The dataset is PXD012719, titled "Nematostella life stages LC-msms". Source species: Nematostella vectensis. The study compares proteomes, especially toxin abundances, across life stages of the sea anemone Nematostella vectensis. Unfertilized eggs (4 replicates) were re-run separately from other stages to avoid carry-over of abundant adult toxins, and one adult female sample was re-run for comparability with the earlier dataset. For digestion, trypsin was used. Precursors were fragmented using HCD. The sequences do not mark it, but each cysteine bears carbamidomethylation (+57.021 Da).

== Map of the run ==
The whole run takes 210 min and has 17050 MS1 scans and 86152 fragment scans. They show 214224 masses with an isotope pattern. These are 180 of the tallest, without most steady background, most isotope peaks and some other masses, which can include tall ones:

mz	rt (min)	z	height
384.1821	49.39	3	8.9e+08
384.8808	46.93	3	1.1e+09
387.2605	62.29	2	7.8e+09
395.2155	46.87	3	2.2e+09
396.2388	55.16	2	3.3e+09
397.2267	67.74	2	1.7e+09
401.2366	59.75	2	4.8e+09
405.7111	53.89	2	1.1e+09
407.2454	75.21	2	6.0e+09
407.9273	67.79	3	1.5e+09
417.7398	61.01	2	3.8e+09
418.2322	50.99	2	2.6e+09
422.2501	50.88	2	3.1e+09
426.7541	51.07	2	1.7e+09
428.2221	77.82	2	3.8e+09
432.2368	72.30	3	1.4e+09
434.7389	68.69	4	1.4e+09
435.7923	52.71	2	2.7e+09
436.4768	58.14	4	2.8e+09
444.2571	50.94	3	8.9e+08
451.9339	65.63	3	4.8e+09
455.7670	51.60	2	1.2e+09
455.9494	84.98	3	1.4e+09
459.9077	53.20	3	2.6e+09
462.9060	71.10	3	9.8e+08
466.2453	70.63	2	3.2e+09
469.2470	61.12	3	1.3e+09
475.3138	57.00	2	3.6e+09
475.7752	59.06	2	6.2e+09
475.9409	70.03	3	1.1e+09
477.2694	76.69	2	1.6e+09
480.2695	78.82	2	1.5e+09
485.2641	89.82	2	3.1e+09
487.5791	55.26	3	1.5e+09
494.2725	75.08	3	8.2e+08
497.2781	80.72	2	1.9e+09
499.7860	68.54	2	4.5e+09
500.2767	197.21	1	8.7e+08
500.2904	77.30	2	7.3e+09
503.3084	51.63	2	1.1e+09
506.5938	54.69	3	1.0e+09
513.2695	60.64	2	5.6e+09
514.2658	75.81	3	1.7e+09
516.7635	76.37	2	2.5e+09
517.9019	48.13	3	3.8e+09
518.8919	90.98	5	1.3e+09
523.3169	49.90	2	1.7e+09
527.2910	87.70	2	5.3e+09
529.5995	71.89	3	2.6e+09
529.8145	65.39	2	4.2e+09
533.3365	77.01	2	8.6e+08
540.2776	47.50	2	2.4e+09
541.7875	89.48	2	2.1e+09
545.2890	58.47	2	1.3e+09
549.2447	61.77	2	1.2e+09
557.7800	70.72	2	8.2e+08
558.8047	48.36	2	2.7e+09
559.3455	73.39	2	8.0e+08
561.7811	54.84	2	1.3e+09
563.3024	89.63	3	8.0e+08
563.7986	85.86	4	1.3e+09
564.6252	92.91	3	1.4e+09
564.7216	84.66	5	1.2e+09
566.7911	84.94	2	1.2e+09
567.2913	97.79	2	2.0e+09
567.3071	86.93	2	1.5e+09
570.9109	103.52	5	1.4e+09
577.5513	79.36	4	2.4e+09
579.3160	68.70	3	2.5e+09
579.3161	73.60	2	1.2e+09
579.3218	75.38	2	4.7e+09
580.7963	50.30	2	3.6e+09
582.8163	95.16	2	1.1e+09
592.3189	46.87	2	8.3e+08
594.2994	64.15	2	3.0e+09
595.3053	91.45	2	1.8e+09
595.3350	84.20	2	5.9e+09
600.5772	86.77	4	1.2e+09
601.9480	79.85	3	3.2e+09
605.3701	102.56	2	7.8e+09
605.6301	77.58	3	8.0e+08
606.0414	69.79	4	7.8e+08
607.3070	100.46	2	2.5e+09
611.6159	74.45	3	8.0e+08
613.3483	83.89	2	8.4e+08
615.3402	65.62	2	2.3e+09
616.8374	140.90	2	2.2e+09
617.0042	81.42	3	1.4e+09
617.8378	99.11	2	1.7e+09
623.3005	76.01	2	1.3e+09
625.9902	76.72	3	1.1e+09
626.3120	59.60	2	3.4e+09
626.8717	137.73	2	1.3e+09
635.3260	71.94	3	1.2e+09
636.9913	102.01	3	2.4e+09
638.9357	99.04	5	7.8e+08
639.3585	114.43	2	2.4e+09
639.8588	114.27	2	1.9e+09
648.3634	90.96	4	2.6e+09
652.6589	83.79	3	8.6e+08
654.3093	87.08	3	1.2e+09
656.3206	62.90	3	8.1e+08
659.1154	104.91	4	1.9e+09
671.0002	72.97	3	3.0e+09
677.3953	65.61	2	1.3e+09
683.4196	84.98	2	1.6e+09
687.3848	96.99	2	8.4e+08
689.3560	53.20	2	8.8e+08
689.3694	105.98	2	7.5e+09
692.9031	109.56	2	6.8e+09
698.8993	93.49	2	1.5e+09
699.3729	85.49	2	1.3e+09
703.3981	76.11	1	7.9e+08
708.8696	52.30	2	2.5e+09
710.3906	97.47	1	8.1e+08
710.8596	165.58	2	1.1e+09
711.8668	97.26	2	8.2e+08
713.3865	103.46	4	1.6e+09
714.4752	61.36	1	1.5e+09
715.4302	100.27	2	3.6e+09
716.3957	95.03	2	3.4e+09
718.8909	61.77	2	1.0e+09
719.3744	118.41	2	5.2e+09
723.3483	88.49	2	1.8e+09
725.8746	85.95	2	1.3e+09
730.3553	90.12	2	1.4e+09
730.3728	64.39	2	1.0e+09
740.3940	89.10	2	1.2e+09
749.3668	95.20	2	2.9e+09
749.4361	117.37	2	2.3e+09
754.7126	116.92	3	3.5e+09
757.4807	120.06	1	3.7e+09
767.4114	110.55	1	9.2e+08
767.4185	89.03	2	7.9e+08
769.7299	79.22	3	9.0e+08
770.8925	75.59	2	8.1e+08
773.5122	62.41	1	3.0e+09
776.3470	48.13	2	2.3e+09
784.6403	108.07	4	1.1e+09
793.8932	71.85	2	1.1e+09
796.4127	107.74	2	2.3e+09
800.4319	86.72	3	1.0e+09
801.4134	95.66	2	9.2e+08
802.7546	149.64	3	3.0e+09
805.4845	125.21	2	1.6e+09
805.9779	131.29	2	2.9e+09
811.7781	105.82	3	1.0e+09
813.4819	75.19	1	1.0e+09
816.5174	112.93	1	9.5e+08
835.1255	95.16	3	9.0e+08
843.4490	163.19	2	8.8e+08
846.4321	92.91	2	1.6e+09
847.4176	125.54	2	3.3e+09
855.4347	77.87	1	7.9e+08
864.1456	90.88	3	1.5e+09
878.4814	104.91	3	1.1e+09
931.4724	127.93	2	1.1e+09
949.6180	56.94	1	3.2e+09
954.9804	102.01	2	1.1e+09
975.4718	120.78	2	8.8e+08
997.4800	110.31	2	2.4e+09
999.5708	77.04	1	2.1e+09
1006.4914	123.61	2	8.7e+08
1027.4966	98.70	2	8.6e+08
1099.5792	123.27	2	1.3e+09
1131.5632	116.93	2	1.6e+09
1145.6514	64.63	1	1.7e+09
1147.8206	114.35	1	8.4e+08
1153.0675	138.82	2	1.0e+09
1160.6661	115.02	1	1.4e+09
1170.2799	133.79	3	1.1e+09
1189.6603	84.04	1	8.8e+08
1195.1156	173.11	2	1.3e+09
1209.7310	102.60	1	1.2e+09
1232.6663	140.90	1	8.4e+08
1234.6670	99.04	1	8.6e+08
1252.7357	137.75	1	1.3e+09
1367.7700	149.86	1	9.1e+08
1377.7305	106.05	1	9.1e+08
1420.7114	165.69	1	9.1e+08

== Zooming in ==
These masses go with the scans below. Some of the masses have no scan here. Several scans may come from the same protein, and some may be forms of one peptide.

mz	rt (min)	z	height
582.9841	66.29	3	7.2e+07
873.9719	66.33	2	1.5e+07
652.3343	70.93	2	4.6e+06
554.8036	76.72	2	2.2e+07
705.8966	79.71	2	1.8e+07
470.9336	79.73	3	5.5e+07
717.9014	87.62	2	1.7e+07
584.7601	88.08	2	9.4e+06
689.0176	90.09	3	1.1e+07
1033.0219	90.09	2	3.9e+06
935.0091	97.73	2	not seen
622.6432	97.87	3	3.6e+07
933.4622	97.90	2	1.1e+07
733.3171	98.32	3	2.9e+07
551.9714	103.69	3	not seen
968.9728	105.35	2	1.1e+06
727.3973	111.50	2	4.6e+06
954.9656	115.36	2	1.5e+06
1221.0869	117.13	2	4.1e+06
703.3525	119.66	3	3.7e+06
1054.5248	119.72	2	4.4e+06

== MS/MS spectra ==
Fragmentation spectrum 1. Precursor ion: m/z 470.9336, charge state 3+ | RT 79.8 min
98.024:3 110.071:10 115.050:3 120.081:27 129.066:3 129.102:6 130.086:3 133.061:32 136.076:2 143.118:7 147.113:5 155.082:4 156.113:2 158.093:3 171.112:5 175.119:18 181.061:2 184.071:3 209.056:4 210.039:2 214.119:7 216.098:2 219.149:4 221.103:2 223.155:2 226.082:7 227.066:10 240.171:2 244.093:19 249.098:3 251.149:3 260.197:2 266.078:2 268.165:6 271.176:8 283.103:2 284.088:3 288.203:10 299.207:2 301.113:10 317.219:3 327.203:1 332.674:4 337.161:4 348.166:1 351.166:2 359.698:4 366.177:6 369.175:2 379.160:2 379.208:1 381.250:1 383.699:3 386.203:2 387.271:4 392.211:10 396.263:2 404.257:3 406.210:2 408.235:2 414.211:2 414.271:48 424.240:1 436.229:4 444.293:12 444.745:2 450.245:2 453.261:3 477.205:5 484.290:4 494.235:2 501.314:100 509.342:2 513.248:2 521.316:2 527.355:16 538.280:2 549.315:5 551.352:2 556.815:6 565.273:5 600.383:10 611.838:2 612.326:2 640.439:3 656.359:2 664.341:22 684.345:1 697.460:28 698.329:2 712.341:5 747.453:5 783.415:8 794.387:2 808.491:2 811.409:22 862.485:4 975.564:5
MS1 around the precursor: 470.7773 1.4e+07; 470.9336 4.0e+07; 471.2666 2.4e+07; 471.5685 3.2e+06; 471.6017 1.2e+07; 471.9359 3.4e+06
Peak identities: {"y5": 501.314, "imm F": 120.081, "b7": 811.409, "b6": 664.341, "y1": 175.119, "y4": 444.293, "imm H": 110.071, "y2": 288.203, "y6": 600.383, "a3": 271.176, "a7": 783.415, "a2": 143.118, "internal VGG": 214.119, "y10²⁺": 556.815, "internal HLD": 366.177, "y9": 975.564, "b5": 549.315, "y7": 747.453, "b2": 171.112, "y8": 862.485, "internal AQH": 337.161, "b6²⁺": 332.674, "b4": 436.229, "y3": 387.271, "y5-NH3": 484.290, "y1-NH3": 158.093, "internal HL": 251.149, "internal GG": 115.050, "a4": 408.235, "internal HL-CO": 223.155, "internal HLDF": 513.248, "y12²⁺": 656.359, "y11-NH3²⁺": 612.326, "internal QHLD": 494.235, "y11-H2O²⁺": 611.838, "b7-NH3": 794.387, "internal AQHL": 450.245, "b7²⁺": 406.210, "a5": 521.316, "internal GGVL": 327.203, "internal QHL": 379.208}
Top hit: VAQHLDFVGGVLR
Confidence in the match: confident
Probable second peptide in the scan: DQGIIPGIK, charge 2, m/z 470.78; its peaks: y1 147.113, b2 244.093, y2 260.197, b3 301.113, y3 317.219, y4 414.271, y5 527.355, y6 640.439, y7 697.460

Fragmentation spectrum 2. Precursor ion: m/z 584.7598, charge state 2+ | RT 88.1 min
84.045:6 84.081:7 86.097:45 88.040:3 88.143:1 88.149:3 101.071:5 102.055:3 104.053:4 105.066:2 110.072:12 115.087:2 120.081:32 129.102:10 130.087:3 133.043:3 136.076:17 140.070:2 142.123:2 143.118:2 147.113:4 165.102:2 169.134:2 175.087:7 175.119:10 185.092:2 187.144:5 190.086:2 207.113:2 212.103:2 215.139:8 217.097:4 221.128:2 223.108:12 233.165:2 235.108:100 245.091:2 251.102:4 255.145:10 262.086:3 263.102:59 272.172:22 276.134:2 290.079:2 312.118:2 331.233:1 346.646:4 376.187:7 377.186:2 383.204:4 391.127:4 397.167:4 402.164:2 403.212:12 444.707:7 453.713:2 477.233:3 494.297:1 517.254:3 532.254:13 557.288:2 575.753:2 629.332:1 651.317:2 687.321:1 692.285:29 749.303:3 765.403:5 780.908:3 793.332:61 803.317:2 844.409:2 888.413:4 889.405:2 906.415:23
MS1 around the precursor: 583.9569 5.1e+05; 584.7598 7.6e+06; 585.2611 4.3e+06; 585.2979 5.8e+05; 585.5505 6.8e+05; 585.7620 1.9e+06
Peak identities: {"a2": 235.108, "y6": 793.332, "b2": 263.102, "imm L/I": 86.097, "imm F": 120.081, "y5": 692.285, "y7": 906.415, "y2": 272.172, "y4": 532.254, "y3": 403.212, "y1": 175.119, "y2-NH3": 255.145, "internal LT": 215.139, "b3": 376.187, "y7-H2O²⁺": 444.707, "imm E-H2O": 84.045, "internal LT-CO": 187.144, "y5²⁺": 346.646, "y7-H2O": 888.413, "imm M": 104.053, "y6²⁺": 397.167, "internal TCE": 391.127, "imm C(cam)": 133.043, "internal TC": 262.086, "b4": 477.233, "imm E": 102.055, "a1": 88.040, "internal CE": 290.079, "y7²⁺": 453.713, "p-H2O²⁺": 575.753, "b2-H2O": 245.091}
Top hit: DFLTCEMPR
Confidence in the match: confident

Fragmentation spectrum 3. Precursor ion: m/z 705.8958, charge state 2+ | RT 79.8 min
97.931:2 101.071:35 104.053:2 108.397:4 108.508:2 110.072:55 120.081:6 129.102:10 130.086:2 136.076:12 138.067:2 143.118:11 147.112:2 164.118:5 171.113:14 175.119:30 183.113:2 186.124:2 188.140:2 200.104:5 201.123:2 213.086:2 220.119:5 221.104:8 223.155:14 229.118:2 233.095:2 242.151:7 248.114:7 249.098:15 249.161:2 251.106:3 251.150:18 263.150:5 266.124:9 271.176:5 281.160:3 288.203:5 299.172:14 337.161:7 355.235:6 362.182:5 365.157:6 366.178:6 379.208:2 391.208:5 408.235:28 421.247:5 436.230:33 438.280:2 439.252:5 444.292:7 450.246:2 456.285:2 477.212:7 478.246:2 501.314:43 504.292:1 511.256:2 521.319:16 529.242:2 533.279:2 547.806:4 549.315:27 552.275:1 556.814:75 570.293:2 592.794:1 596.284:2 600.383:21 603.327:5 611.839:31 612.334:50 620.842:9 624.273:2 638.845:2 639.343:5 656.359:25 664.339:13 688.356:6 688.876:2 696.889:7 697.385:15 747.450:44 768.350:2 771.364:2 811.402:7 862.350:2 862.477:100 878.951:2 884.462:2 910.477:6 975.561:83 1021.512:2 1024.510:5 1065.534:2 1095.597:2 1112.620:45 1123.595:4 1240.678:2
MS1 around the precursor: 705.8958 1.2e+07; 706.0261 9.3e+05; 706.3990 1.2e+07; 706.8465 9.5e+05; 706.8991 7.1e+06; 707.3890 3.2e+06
The same neutral mass as scan 1, in a different charge state and at about the same time. Shared peaks include scan 1's y4, y5, y6, y7, y8, y9, y10²⁺ and y12²⁺.
Peak identities: {"y8": 862.477, "y9": 975.561, "y10²⁺": 556.814, "imm H": 110.072, "y11-NH3²⁺": 612.334, "y10": 1112.620, "y7": 747.450, "y5": 501.314, "imm Q": 101.071, "b4": 436.230, "y11-H2O²⁺": 611.839, "y1": 175.119, "a4": 408.235, "b5": 549.315, "y12²⁺": 656.359, "y6": 600.383, "internal HL": 251.150, "a5": 521.319, "p-NH3²⁺": 697.385, "b3": 299.172, "b2": 171.113, "internal HL-CO": 223.155, "b6": 664.339, "a2": 143.118, "internal QH": 266.124, "y11²⁺": 620.842, "b7": 811.402, "y4": 444.292, "internal AQH": 337.161, "p-H2O²⁺": 696.889, "imm F": 120.081, "b8": 910.477, "internal HLD": 366.178, "a3": 271.176, "internal AQ": 200.104, "y2": 288.203, "b11": 1123.595, "y10-H2O²⁺": 547.806, "b3-H2O": 281.160, "internal QHL": 379.208, "internal AQHL": 450.246, "y11": 1240.678, "internal LD": 229.118, "internal LD-CO": 201.123, "y10-NH3": 1095.597}
Top hit: VAQHLDFVGGVLR
Confidence in the match: confident

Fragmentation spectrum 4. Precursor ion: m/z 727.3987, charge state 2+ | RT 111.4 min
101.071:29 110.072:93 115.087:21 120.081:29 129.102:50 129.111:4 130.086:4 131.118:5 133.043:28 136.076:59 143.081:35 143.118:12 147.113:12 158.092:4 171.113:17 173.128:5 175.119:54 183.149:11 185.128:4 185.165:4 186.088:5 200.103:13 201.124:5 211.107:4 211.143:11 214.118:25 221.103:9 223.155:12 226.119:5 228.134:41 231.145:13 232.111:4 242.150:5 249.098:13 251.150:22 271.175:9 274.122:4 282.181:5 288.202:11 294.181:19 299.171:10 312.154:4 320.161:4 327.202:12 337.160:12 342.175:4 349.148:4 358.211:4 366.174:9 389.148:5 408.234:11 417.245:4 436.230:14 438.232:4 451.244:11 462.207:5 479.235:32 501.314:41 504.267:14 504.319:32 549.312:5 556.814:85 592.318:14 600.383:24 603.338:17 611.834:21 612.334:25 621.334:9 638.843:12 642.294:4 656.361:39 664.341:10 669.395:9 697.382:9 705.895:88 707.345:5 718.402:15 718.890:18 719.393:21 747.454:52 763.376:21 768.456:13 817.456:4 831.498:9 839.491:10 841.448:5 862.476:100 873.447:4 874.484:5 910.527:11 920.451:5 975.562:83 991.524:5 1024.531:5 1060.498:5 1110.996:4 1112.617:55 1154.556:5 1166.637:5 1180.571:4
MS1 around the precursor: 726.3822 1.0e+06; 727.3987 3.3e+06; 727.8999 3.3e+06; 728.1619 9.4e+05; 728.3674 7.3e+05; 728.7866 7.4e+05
Against scan 1, the neutral mass is about 43.00 Da heavier. The peaks in common include scan 1's y2, y5, y6, y7, y8, y9, y10²⁺ and y12²⁺. Shifted by that mass: that scan's b2 to 214.118, b4 to 479.235, b5 to 592.318, b6 to 707.345.
Peak identities: {"y8": 862.476, "imm H": 110.072, "y10²⁺": 556.814, "y9": 975.562, "y10": 1112.617, "y1": 175.119, "y7": 747.454, "y5": 501.314, "y12²⁺": 656.361, "b1": 143.081, "b4": 479.235, "imm F": 120.081, "imm Q": 101.071, "y11-NH3²⁺": 612.334, "b2": 214.118, "y6": 600.383, "internal HL": 251.150, "a1": 115.087, "y11-H2O²⁺": 611.834, "p-NH3²⁺ isotope": 719.393, "p-NH3²⁺": 718.890, "b5": 592.318, "internal AQ": 200.103, "internal GGVL": 327.202, "internal HL-CO": 223.155, "internal AQH": 337.160, "a4": 451.244, "y2": 288.202, "y2-NH3": 271.175, "internal HLD": 366.174, "b4-NH3": 462.207, "b6": 707.345, "y1-NH3": 158.092, "b3": 342.175}
Top hit: [Carbamyl]-VAQHLDFVGGVLR
Confidence in the match: probable

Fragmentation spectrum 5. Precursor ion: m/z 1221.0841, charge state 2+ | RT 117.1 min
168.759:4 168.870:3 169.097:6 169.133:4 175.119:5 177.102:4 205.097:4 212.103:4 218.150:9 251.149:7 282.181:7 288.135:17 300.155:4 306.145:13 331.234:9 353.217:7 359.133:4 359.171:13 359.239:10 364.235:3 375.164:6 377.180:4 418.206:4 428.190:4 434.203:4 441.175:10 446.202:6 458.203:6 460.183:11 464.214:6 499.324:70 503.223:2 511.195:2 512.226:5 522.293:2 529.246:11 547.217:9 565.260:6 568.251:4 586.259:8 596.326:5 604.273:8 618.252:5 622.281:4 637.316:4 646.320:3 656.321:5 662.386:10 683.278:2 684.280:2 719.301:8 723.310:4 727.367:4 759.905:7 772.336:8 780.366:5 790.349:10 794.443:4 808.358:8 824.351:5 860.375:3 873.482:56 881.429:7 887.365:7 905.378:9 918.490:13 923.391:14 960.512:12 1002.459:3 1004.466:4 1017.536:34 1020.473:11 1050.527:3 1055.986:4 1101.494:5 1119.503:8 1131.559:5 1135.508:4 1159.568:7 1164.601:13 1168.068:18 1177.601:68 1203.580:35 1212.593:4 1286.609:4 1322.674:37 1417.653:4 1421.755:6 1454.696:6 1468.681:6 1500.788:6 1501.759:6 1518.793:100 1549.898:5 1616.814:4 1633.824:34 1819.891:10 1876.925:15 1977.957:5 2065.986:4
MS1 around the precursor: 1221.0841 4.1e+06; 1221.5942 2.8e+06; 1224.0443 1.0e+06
Peak identities: {"y15": 1518.793, "y5": 499.324, "y8": 873.482, "y13": 1322.674, "y16": 1633.824, "y10": 1017.536, "b3-H2O": 288.135, "y18": 1876.925, "b9": 923.391, "b4-H2O": 359.171, "y11": 1164.601, "b3": 306.145, "y9": 960.512, "internal TGWD": 460.183, "y6": 662.386, "b8-H2O": 790.349, "y17": 1819.891, "y2": 218.150, "b9-H2O": 905.378, "y3": 331.234, "b8": 808.358, "b11": 1119.503, "b7-H2O": 604.273, "internal PALA": 353.217, "internal PAL": 282.181, "y15²⁺": 759.905, "y14": 1421.755, "y15-H2O": 1500.788, "internal PNY": 375.164, "internal PA": 169.097, "b5-H2O": 446.202, "b5": 464.214, "b6": 565.260, "y15-NH3": 1501.759, "y19": 1977.957, "a8": 780.366, "b11-H2O": 1101.494, "internal GWD": 359.133, "b4": 377.180, "b2": 205.097, "a2": 177.102, "internal PN": 212.103, "b7": 622.281}
Top hit: GFTASTGWDPVTGFGSPNYPALAK
Confidence in the match: probable

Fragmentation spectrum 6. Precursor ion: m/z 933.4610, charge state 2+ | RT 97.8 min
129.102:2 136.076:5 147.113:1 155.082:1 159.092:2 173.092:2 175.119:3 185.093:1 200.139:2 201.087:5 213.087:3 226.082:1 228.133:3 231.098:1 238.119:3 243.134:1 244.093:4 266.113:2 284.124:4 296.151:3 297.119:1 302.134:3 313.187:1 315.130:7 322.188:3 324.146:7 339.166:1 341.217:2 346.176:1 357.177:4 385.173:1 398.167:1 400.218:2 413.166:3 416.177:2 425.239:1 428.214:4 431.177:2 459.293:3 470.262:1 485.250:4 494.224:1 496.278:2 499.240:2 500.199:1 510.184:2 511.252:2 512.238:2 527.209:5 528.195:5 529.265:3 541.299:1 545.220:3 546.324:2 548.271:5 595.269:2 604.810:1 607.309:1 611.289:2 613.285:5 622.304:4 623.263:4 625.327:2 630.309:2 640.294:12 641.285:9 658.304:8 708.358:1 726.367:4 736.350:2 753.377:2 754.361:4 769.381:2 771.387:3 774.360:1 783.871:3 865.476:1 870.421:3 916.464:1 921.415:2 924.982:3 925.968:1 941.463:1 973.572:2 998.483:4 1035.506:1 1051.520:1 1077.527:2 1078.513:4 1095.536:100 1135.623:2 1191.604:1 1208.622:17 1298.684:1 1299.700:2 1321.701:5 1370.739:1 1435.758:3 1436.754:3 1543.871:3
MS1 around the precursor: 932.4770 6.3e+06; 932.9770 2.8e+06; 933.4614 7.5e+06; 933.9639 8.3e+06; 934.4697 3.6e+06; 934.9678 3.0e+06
Peak identities: {"y9": 1095.536, "y10": 1208.622, "b6-H2O": 640.294, "b6": 658.304, "internal AEN": 315.130, "y11": 1321.701, "internal AE": 201.087, "b5-NH3": 528.195, "b5-H2O": 527.209, "imm Y": 136.076, "y9²⁺": 548.271, "internal EN": 244.093, "y8": 998.483, "b3-H2O": 284.124, "y9-NH3": 1078.513, "y3": 485.250, "y4": 622.304, "internal AENL": 428.214, "b7-NH3": 754.361, "internal ENL": 357.177, "y1": 175.119, "internal NL": 228.133, "b4-H2O": 413.166, "y12 isotope": 1436.754, "y6": 870.421, "b2-H2O": 213.087, "y12": 1435.758, "b5": 545.220, "b7": 771.387, "y2": 322.188, "b3": 302.134, "a6": 630.309, "b7-H2O": 753.377, "internal NLL": 341.217, "y5": 769.381, "b4": 431.177, "internal FHYF": 595.269, "internal TAEN": 416.177, "y9-H2O": 1077.527, "internal PGATFH": 611.289, "internal NL-CO": 200.139, "internal TA": 173.092, "y7": 941.463, "internal ENL-H2O": 339.166, "internal EN-H2O": 226.082, "b2": 231.098, "internal AEN-H2O": 297.119, "y10-NH3": 1191.604, "y10²⁺": 604.810, "internal ENLL": 470.262, "internal PG": 155.082}
Top hit: ETAENLLPGATFHYFR
Confidence in the match: confident

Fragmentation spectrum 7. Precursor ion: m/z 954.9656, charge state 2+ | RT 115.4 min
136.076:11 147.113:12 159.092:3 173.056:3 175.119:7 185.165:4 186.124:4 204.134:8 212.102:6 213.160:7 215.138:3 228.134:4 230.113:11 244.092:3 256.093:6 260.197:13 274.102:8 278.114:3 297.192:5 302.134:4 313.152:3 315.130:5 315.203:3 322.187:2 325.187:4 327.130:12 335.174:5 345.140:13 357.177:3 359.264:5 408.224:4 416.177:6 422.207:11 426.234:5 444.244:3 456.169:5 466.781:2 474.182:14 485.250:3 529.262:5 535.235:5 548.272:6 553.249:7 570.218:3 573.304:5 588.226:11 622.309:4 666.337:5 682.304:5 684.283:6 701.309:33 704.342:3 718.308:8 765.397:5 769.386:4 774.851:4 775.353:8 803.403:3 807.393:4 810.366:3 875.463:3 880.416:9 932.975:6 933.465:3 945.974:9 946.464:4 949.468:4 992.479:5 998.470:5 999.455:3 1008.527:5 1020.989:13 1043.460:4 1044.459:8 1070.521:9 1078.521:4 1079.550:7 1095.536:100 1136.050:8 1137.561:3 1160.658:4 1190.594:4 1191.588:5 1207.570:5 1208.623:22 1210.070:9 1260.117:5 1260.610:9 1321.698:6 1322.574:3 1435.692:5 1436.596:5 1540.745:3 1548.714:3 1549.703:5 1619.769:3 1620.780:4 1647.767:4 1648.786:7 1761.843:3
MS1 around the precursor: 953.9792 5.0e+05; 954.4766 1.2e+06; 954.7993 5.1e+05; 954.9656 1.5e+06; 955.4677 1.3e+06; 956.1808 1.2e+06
Compared with scan 6, this peptide measures about 43.01 Da heavier. The peaks in common include that scan's y1, y2, y3, y4, y9, y9²⁺, y10 and y11. Shifted by that mass: that scan's b2 to 274.102, b3 to 345.140, b4 to 474.182, b5 to 588.226, b6 to 701.309.
Peak identities: {"y9": 1095.536, "b6": 701.309, "y10": 1208.623, "b4": 474.182, "b3": 345.140, "b3-H2O": 327.130, "internal GAT": 230.113, "b5": 588.226, "imm Y": 136.076, "b2": 274.102, "y1": 175.119, "internal TAEN": 416.177, "b2-H2O": 256.093, "y9²⁺": 548.272, "internal GAT-H2O": 212.102, "b6-NH3": 684.283, "y11": 1321.698, "internal AEN": 315.130, "b4-H2O": 456.169, "y10-NH3": 1191.588, "internal NL": 228.134, "y4": 622.309, "internal TAE": 302.134, "b5-H2O": 570.218, "y3": 485.250, "internal EN": 244.092, "b1": 173.056, "internal ENL": 357.177, "y2": 322.187}
Top hit: [Carbamyl]-ETAENLLPGATFHYFR
Confidence in the match: probable

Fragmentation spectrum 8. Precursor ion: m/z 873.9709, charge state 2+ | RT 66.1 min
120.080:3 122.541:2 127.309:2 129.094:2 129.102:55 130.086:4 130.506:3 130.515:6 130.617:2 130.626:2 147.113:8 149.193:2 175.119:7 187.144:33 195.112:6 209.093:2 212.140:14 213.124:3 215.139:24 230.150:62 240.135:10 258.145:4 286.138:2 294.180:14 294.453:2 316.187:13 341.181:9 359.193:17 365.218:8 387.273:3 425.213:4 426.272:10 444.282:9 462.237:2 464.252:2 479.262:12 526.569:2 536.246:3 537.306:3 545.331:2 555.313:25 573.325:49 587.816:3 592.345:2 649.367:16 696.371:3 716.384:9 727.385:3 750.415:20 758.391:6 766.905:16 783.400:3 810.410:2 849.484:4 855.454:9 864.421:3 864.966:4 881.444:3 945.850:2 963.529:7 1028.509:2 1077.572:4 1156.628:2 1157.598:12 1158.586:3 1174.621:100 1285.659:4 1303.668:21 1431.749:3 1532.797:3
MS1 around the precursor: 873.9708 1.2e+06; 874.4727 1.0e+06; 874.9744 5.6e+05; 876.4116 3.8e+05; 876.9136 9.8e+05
Peak identities: {"y11": 1174.621, "internal TK": 230.150, "y1-H2O": 129.102, "b5": 573.325, "a2": 187.144, "b5-H2O": 555.313, "b2": 215.139, "y12": 1303.668, "y7": 750.415, "internal TKE": 359.193, "y14²⁺": 766.905, "y6": 649.367, "y2": 294.180, "internal TK-H2O": 212.140, "b3": 316.187, "y11-NH3": 1157.598, "y4": 479.262, "internal KE-H2O": 240.135, "b4-H2O": 426.272, "y13²⁺": 716.384, "internal TKE-H2O": 341.181, "b4": 444.282, "y3": 365.218, "y1": 147.113, "y9": 963.529, "y14-NH3²⁺": 758.391, "internal PNNV": 425.213, "y8": 849.484, "y1-NH3": 130.086, "internal KE": 258.145, "p-H2O²⁺": 864.966, "y12-H2O": 1285.659, "y10": 1077.572, "y11²⁺": 587.816, "imm F": 120.080, "b14²⁺": 727.385, "y14": 1532.797, "y13": 1431.749, "b8-NH3": 881.444, "a5": 545.331, "y5": 592.345, "y4-NH3": 462.237}
Top hit: TLTKEPNNVTGLNAFK
Confidence in the match: confident

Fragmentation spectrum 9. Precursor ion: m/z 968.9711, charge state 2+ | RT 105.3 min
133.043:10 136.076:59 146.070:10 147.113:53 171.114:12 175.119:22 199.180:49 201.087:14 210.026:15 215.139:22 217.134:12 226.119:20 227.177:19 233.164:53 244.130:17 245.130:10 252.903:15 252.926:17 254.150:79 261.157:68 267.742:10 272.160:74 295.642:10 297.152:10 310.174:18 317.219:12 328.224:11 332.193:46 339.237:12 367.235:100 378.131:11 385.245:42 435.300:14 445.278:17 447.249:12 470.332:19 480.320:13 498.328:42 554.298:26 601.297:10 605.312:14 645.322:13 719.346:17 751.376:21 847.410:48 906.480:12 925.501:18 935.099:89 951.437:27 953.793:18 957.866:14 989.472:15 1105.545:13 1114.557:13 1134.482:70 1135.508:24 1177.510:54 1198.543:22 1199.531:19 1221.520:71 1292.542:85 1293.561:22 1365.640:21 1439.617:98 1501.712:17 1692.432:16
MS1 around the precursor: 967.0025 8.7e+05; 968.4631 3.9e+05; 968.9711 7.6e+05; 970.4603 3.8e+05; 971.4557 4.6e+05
Peak identities: {"b4-H2O": 367.235, "y14": 1439.617, "y13": 1292.542, "b3-H2O": 254.150, "b3": 272.160, "y12": 1221.520, "y11": 1134.482, "y2": 261.157, "y1": 147.113, "internal LL-CO": 199.180, "y8": 847.410, "y3": 332.193, "b5": 498.328, "b4": 385.245, "internal LT": 215.139, "a5": 470.332, "internal LL": 227.177, "y2-NH3": 244.130, "y6": 719.346, "y4": 445.278, "y5": 605.312, "b5-H2O": 480.320, "b2": 171.114, "internal LTL": 328.224, "imm C(cam)": 133.043}
Top hit: GLTLLFASGDDGANCIANK
Confidence in the match: confident

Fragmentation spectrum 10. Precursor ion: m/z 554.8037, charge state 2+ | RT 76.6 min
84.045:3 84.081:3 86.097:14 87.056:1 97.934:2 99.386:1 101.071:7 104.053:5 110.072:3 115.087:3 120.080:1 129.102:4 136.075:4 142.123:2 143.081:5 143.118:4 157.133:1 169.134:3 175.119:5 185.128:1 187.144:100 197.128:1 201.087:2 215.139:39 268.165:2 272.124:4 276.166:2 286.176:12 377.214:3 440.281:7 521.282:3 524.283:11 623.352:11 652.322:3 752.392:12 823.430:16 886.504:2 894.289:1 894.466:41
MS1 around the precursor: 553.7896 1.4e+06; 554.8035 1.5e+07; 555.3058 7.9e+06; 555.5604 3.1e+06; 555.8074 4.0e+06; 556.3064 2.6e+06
Peak identities: {"a2": 187.144, "y8": 894.466, "b2": 215.139, "y7": 823.430, "imm L/I": 86.097, "b3": 286.176, "y6": 752.392, "y5": 623.352, "y4": 524.283, "y1": 175.119, "internal AA": 143.081, "internal AAE": 272.124, "y3": 377.214, "imm E-H2O": 84.045, "internal AA-CO": 115.087, "y2": 276.166, "internal AE": 201.087, "b3-H2O": 268.165, "imm F": 120.080, "b2-H2O": 197.128, "internal LA": 185.128, "internal LA-CO": 157.133}
Top hit: TLAAEVFTTR
Confidence in the match: confident

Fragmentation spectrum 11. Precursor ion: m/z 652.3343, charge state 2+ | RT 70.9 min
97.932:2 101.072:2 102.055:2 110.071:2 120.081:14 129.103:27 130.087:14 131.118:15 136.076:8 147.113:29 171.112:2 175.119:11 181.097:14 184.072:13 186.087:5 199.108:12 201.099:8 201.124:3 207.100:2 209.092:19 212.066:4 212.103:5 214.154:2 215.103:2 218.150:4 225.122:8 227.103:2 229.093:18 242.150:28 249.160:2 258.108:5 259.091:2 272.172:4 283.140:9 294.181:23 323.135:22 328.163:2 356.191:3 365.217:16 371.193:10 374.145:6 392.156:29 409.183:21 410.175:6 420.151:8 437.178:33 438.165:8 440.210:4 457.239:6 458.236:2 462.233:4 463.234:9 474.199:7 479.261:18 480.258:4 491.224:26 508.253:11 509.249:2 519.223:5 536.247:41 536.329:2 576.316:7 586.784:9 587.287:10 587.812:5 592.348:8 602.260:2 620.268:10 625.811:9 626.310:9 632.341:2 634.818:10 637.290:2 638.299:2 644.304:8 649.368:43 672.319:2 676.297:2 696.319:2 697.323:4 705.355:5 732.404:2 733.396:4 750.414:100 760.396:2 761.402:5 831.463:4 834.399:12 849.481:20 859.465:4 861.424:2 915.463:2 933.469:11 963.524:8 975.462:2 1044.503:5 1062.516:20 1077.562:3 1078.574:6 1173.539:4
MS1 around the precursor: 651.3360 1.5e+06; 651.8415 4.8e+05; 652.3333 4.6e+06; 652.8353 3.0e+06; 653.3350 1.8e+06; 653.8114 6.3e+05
Relative to scan 8, this peptide measures about 443.27 Da lighter. Shared peaks include that scan's y4, y5, y6, y7, y8, y9, y10 and y11²⁺.
Peak identities: {"y7": 750.414, "y6": 649.368, "b5-H2O": 536.247, "b4-H2O": 437.178, "y1": 147.113, "y1-H2O": 129.103, "y2": 294.181, "b3-H2O": 323.135, "y8": 849.481, "b2-H2O": 209.092, "internal NN": 229.093, "y4": 479.261, "y3": 365.217, "imm F": 120.081, "y1-NH3": 130.087, "a2": 199.108, "internal NN-CO": 201.099, "y9": 963.524, "b4-NH3": 438.165, "y5": 592.348, "y11²⁺": 587.812, "internal NA": 186.087, "internal PN": 212.103, "y7-NH3": 733.396, "y8-H2O": 831.463, "y4-NH3": 462.233, "internal GLNA": 356.191, "y10": 1077.562, "internal VT": 201.124, "b2": 227.103, "internal GL": 171.112, "y7-H2O": 732.404, "b6-H2O": 637.290, "internal NNV": 328.163, "y6-NH3": 632.341, "a1": 102.055}
Top hit: EPNNVTGLNAFK
Confidence in the match: confident

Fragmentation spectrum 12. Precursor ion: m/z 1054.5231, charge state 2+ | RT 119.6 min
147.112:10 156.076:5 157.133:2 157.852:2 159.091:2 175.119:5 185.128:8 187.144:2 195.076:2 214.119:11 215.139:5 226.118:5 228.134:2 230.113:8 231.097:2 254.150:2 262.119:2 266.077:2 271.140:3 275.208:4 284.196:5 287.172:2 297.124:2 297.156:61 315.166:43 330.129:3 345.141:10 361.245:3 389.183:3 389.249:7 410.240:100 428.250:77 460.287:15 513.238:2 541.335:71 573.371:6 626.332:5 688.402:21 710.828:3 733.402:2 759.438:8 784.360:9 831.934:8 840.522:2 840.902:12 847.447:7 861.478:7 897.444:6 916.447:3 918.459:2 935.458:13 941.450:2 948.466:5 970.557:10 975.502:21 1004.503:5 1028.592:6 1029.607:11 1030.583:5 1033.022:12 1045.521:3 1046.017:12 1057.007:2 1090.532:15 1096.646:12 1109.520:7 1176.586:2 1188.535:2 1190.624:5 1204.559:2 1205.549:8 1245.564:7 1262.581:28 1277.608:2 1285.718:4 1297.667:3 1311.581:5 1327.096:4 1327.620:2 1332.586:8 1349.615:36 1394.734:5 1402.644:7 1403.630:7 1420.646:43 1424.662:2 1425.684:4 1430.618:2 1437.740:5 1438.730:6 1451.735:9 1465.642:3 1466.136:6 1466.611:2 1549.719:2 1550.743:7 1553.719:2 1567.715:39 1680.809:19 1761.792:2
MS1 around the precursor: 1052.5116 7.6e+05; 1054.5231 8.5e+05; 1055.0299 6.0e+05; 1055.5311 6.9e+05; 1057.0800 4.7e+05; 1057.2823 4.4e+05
Peak identities: {"b4-H2O": 410.240, "b4": 428.250, "b5": 541.335, "b3-H2O": 297.156, "b3": 315.166, "y14": 1420.646, "y15": 1567.715, "y13": 1349.615, "y12": 1262.581, "y9": 975.502, "b6": 688.402, "y16": 1680.809, "y4": 460.287, "y10": 1090.532, "p-NH3²⁺": 1046.017, "y16²⁺": 840.902, "b2": 214.119, "y1": 147.112, "y15²⁺": 784.360, "b7": 759.438, "internal IA": 185.128, "y11": 1205.549, "y13-NH3": 1332.586, "y7": 847.447, "y14-NH3": 1403.630, "y14-H2O": 1402.644, "y3": 389.249, "y12-NH3": 1245.564, "y5": 573.371, "y17²⁺": 897.444, "y19²⁺": 1004.503, "internal LT": 215.139, "y2": 275.208, "y14²⁺": 710.828, "p-H2O²⁺": 1045.521, "internal LT-CO": 187.144, "internal IA-CO": 157.133, "y11-NH3": 1188.535, "a3": 287.172, "y6": 733.402, "y15-H2O": 1549.719}
Top hit: [Carbamyl]-GLTLLFASGDDGANCIANKK
Confidence in the match: probable

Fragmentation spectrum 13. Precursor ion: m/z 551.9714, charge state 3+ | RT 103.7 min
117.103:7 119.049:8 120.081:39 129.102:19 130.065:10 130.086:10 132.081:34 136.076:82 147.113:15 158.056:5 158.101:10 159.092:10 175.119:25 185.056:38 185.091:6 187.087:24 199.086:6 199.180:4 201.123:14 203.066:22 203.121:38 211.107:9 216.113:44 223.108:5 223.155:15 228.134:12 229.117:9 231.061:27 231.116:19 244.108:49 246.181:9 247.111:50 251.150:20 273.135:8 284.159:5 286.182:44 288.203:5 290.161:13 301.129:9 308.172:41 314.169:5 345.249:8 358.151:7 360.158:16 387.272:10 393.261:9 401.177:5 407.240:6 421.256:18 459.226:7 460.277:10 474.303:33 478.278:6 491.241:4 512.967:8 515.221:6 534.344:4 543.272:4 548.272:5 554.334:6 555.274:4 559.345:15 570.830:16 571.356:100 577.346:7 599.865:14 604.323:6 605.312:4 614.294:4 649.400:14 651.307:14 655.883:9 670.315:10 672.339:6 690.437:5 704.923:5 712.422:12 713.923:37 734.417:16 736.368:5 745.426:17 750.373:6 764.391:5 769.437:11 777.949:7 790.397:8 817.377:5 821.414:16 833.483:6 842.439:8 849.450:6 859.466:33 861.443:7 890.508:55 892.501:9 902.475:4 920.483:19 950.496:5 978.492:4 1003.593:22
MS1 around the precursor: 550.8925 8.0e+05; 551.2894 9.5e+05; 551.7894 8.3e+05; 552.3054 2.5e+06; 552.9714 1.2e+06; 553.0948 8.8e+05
Peak identities: {"y5": 571.356, "imm Y": 136.076, "y8": 890.508, "y5²⁺": 286.182, "internal GIH": 308.172, "y4": 474.303, "b2": 231.061, "y1": 175.119, "y9": 1003.593, "a2": 203.066, "b9": 920.483, "internal IGIH": 421.256, "y6": 734.417, "y10²⁺": 570.830, "b8": 821.414, "b6": 651.307, "y13²⁺": 712.422, "y3": 387.272, "y12²⁺": 655.883, "y5-NH3": 554.334, "y7": 833.483, "internal HIGV": 407.240, "b7": 764.391, "y2": 288.203, "internal PSV": 284.159, "b9-H2O": 902.475}
Top hit: DDIGIHIGVYPSVLR
Confidence in the match: confident

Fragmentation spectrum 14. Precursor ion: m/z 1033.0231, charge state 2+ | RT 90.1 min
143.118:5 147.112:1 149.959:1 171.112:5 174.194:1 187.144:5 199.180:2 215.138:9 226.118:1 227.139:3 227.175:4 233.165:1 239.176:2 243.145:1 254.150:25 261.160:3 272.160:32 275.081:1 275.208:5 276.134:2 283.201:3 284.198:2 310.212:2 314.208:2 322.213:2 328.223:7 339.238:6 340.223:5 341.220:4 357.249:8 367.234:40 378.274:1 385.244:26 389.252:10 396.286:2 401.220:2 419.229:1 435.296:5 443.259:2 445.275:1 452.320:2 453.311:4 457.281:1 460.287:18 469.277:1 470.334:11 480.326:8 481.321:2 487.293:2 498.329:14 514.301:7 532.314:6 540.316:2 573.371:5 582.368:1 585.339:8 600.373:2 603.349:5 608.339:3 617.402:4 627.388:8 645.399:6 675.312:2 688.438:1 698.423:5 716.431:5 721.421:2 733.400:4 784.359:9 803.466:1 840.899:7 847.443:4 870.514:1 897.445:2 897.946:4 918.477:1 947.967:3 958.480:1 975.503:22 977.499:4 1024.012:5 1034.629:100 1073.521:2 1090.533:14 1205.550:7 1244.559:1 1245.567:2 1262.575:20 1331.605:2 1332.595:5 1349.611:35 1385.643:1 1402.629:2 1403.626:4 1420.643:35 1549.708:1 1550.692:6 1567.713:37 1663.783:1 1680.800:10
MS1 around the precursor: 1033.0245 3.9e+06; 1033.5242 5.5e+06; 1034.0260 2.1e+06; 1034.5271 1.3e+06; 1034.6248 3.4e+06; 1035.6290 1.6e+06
Relative to scan 12, the neutral mass is about 43.00 Da lighter. Recurring here: scan 12's y12, y13, y14, y15, y15²⁺, y16, y16²⁺ and y17²⁺. Shifted by that mass: that scan's b2 to 171.112, b3 to 272.160, b4 to 385.244, b5 to 498.329, b6 to 645.399.
Peak identities: {"b4-H2O": 367.234, "y15": 1567.713, "y14": 1420.643, "y13": 1349.611, "b3": 272.160, "b4": 385.244, "b3-H2O": 254.150, "b10": 975.503, "y12": 1262.575, "y4": 460.287, "b5": 498.329, "b11": 1090.533, "a5": 470.334, "y3": 389.252, "y16": 1680.800, "internal LT": 215.138, "y15²⁺": 784.359, "b6-H2O": 627.388, "a4": 357.249, "y16²⁺": 840.899, "internal LTL": 328.223, "y11": 1205.550, "b6": 645.399, "y15-NH3": 1550.692, "b7-H2O": 698.423, "b2": 171.112, "y5": 573.371, "y2": 275.208, "a2": 143.118, "b7": 716.431, "p-H2O²⁺": 1024.012, "internal LT-CO": 187.144, "y13-NH3": 1332.595, "a6": 617.402, "y14-NH3": 1403.626, "y7": 847.443, "y6": 733.400, "internal LL": 227.175, "y17²⁺ isotope": 897.946, "internal LF": 261.160, "y18²⁺": 947.967, "internal LTL-H2O": 310.212, "y17²⁺": 897.445, "y13²⁺": 675.312, "y4-NH3": 443.259, "y13-H2O": 1331.605, "y12-H2O isotope": 1245.567, "y14-H2O": 1402.629, "internal LL-CO": 199.180, "y15-H2O": 1549.708, "y8": 918.477, "y12-H2O": 1244.559, "internal NC": 275.081, "y16-NH3": 1663.783, "y1": 147.112, "a7": 688.438, "y9-NH3": 958.480, "internal NK": 243.145, "internal LF-CO": 233.165, "internal LFAS": 419.229, "b8": 803.466}
Top hit: GLTLLFASGDDGANCIANKK
Confidence in the match: confident

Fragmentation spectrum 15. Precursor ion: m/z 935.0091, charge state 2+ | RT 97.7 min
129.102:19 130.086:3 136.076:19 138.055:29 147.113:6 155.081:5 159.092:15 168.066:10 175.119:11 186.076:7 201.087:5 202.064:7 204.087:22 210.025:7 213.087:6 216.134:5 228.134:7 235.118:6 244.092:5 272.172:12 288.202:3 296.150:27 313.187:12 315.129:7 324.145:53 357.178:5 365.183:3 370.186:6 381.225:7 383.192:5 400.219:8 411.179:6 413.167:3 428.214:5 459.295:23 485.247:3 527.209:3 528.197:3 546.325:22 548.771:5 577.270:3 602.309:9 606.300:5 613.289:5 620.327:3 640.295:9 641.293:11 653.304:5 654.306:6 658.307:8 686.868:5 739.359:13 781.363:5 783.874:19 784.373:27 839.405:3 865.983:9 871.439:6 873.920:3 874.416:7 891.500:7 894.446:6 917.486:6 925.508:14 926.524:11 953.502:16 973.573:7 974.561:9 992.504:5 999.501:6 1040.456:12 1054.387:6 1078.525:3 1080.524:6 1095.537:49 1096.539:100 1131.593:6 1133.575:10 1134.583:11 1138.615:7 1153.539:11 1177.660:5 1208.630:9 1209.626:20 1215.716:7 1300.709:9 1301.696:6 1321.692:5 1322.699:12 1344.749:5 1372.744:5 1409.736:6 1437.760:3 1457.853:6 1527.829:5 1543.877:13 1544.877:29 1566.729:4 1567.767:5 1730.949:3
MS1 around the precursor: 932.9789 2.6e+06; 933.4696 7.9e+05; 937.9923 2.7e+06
Peak identities: {"b9 isotope": 1096.539, "b2": 324.145, "b9": 1095.537, "y14 isotope": 1544.877, "a2": 296.150, "y4": 459.295, "y5": 546.325, "y1-H2O": 129.102, "imm W": 159.092, "p-NH3²⁺": 925.508, "y14": 1543.877, "b11 isotope": 1322.699, "internal PSK": 313.187, "internal SPSK": 400.219, "y9": 973.573, "b5 isotope": 654.306, "b3": 411.179, "b7": 894.446, "y1": 147.113, "b11": 1321.692, "b5": 653.304, "b6": 781.363, "y1-NH3": 130.086}
Top hit: HWSLEQLSNLISPSKK selected as M+2
Confidence in the match: probable

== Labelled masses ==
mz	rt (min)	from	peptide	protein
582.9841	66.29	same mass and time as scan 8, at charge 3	TLTKEPNNVTGLNAFK	Large ribosomal subunit protein eL28 (A7RYT2)
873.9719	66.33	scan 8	TLTKEPNNVTGLNAFK	Large ribosomal subunit protein eL28 (A7RYT2)
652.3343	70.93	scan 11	EPNNVTGLNAFK	Large ribosomal subunit protein eL28 (A7RYT2)
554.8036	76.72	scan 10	TLAAEVFTTR	VWFA domain-containing protein (A7RJX9)
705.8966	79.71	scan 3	VAQHLDFVGGVLR	Tripeptidyl-peptidase 1 (A7S3J9)
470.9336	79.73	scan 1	VAQHLDFVGGVLR	Tripeptidyl-peptidase 1 (A7S3J9)
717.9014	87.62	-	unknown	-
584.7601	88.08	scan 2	DFLTCEMPR	Tripeptidyl-peptidase 1 (A7S3J9)
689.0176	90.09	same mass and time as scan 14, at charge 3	GLTLLFASGDDGANCIANKK	Tripeptidyl-peptidase 1 (A7S3J9)
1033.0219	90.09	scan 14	GLTLLFASGDDGANCIANKK	Tripeptidyl-peptidase 1 (A7S3J9)
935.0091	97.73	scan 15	HWSLEQLSNLISPSKK selected as M+2	Tripeptidyl-peptidase 1 (A7S3J9)
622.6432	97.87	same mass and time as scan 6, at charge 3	ETAENLLPGATFHYFR	Tripeptidyl-peptidase 1 (A7S3J9)
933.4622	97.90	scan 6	ETAENLLPGATFHYFR	Tripeptidyl-peptidase 1 (A7S3J9)
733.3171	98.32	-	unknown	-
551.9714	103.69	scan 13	DDIGIHIGVYPSVLR	Tripeptidyl-peptidase 1 (A7S3J9)
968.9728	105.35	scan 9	GLTLLFASGDDGANCIANK	Tripeptidyl-peptidase 1 (A7S3J9)
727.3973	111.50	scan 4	[Carbamyl]-VAQHLDFVGGVLR	Tripeptidyl-peptidase 1 (A7S3J9)
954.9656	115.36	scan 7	[Carbamyl]-ETAENLLPGATFHYFR	Tripeptidyl-peptidase 1 (A7S3J9)
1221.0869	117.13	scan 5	GFTASTGWDPVTGFGSPNYPALAK	Tripeptidyl-peptidase 1 (A7S3J9)
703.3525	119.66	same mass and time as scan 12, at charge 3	[Carbamyl]-GLTLLFASGDDGANCIANKK	Tripeptidyl-peptidase 1 (A7S3J9)
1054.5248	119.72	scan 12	[Carbamyl]-GLTLLFASGDDGANCIANKK	Tripeptidyl-peptidase 1 (A7S3J9)

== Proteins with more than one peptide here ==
- Scans 1, 2, 3, 4, 5, 6, 7, 9, 12, 13, 14 and 15: 8 peptides of Tripeptidyl-peptidase 1 (NEMVEDRAFT_v1g242624, A7S3J9). These scans cover residues 90-105, 131-155, 176-188, 216-230, 372-391 and 549-572 of its 576 residues.
- Scans 8 and 11: 2 peptides of Large ribosomal subunit protein eL28 (NEMVEDRAFT_v1g236761, A7RYT2). These scans cover residues 24-39 of its 137 residues.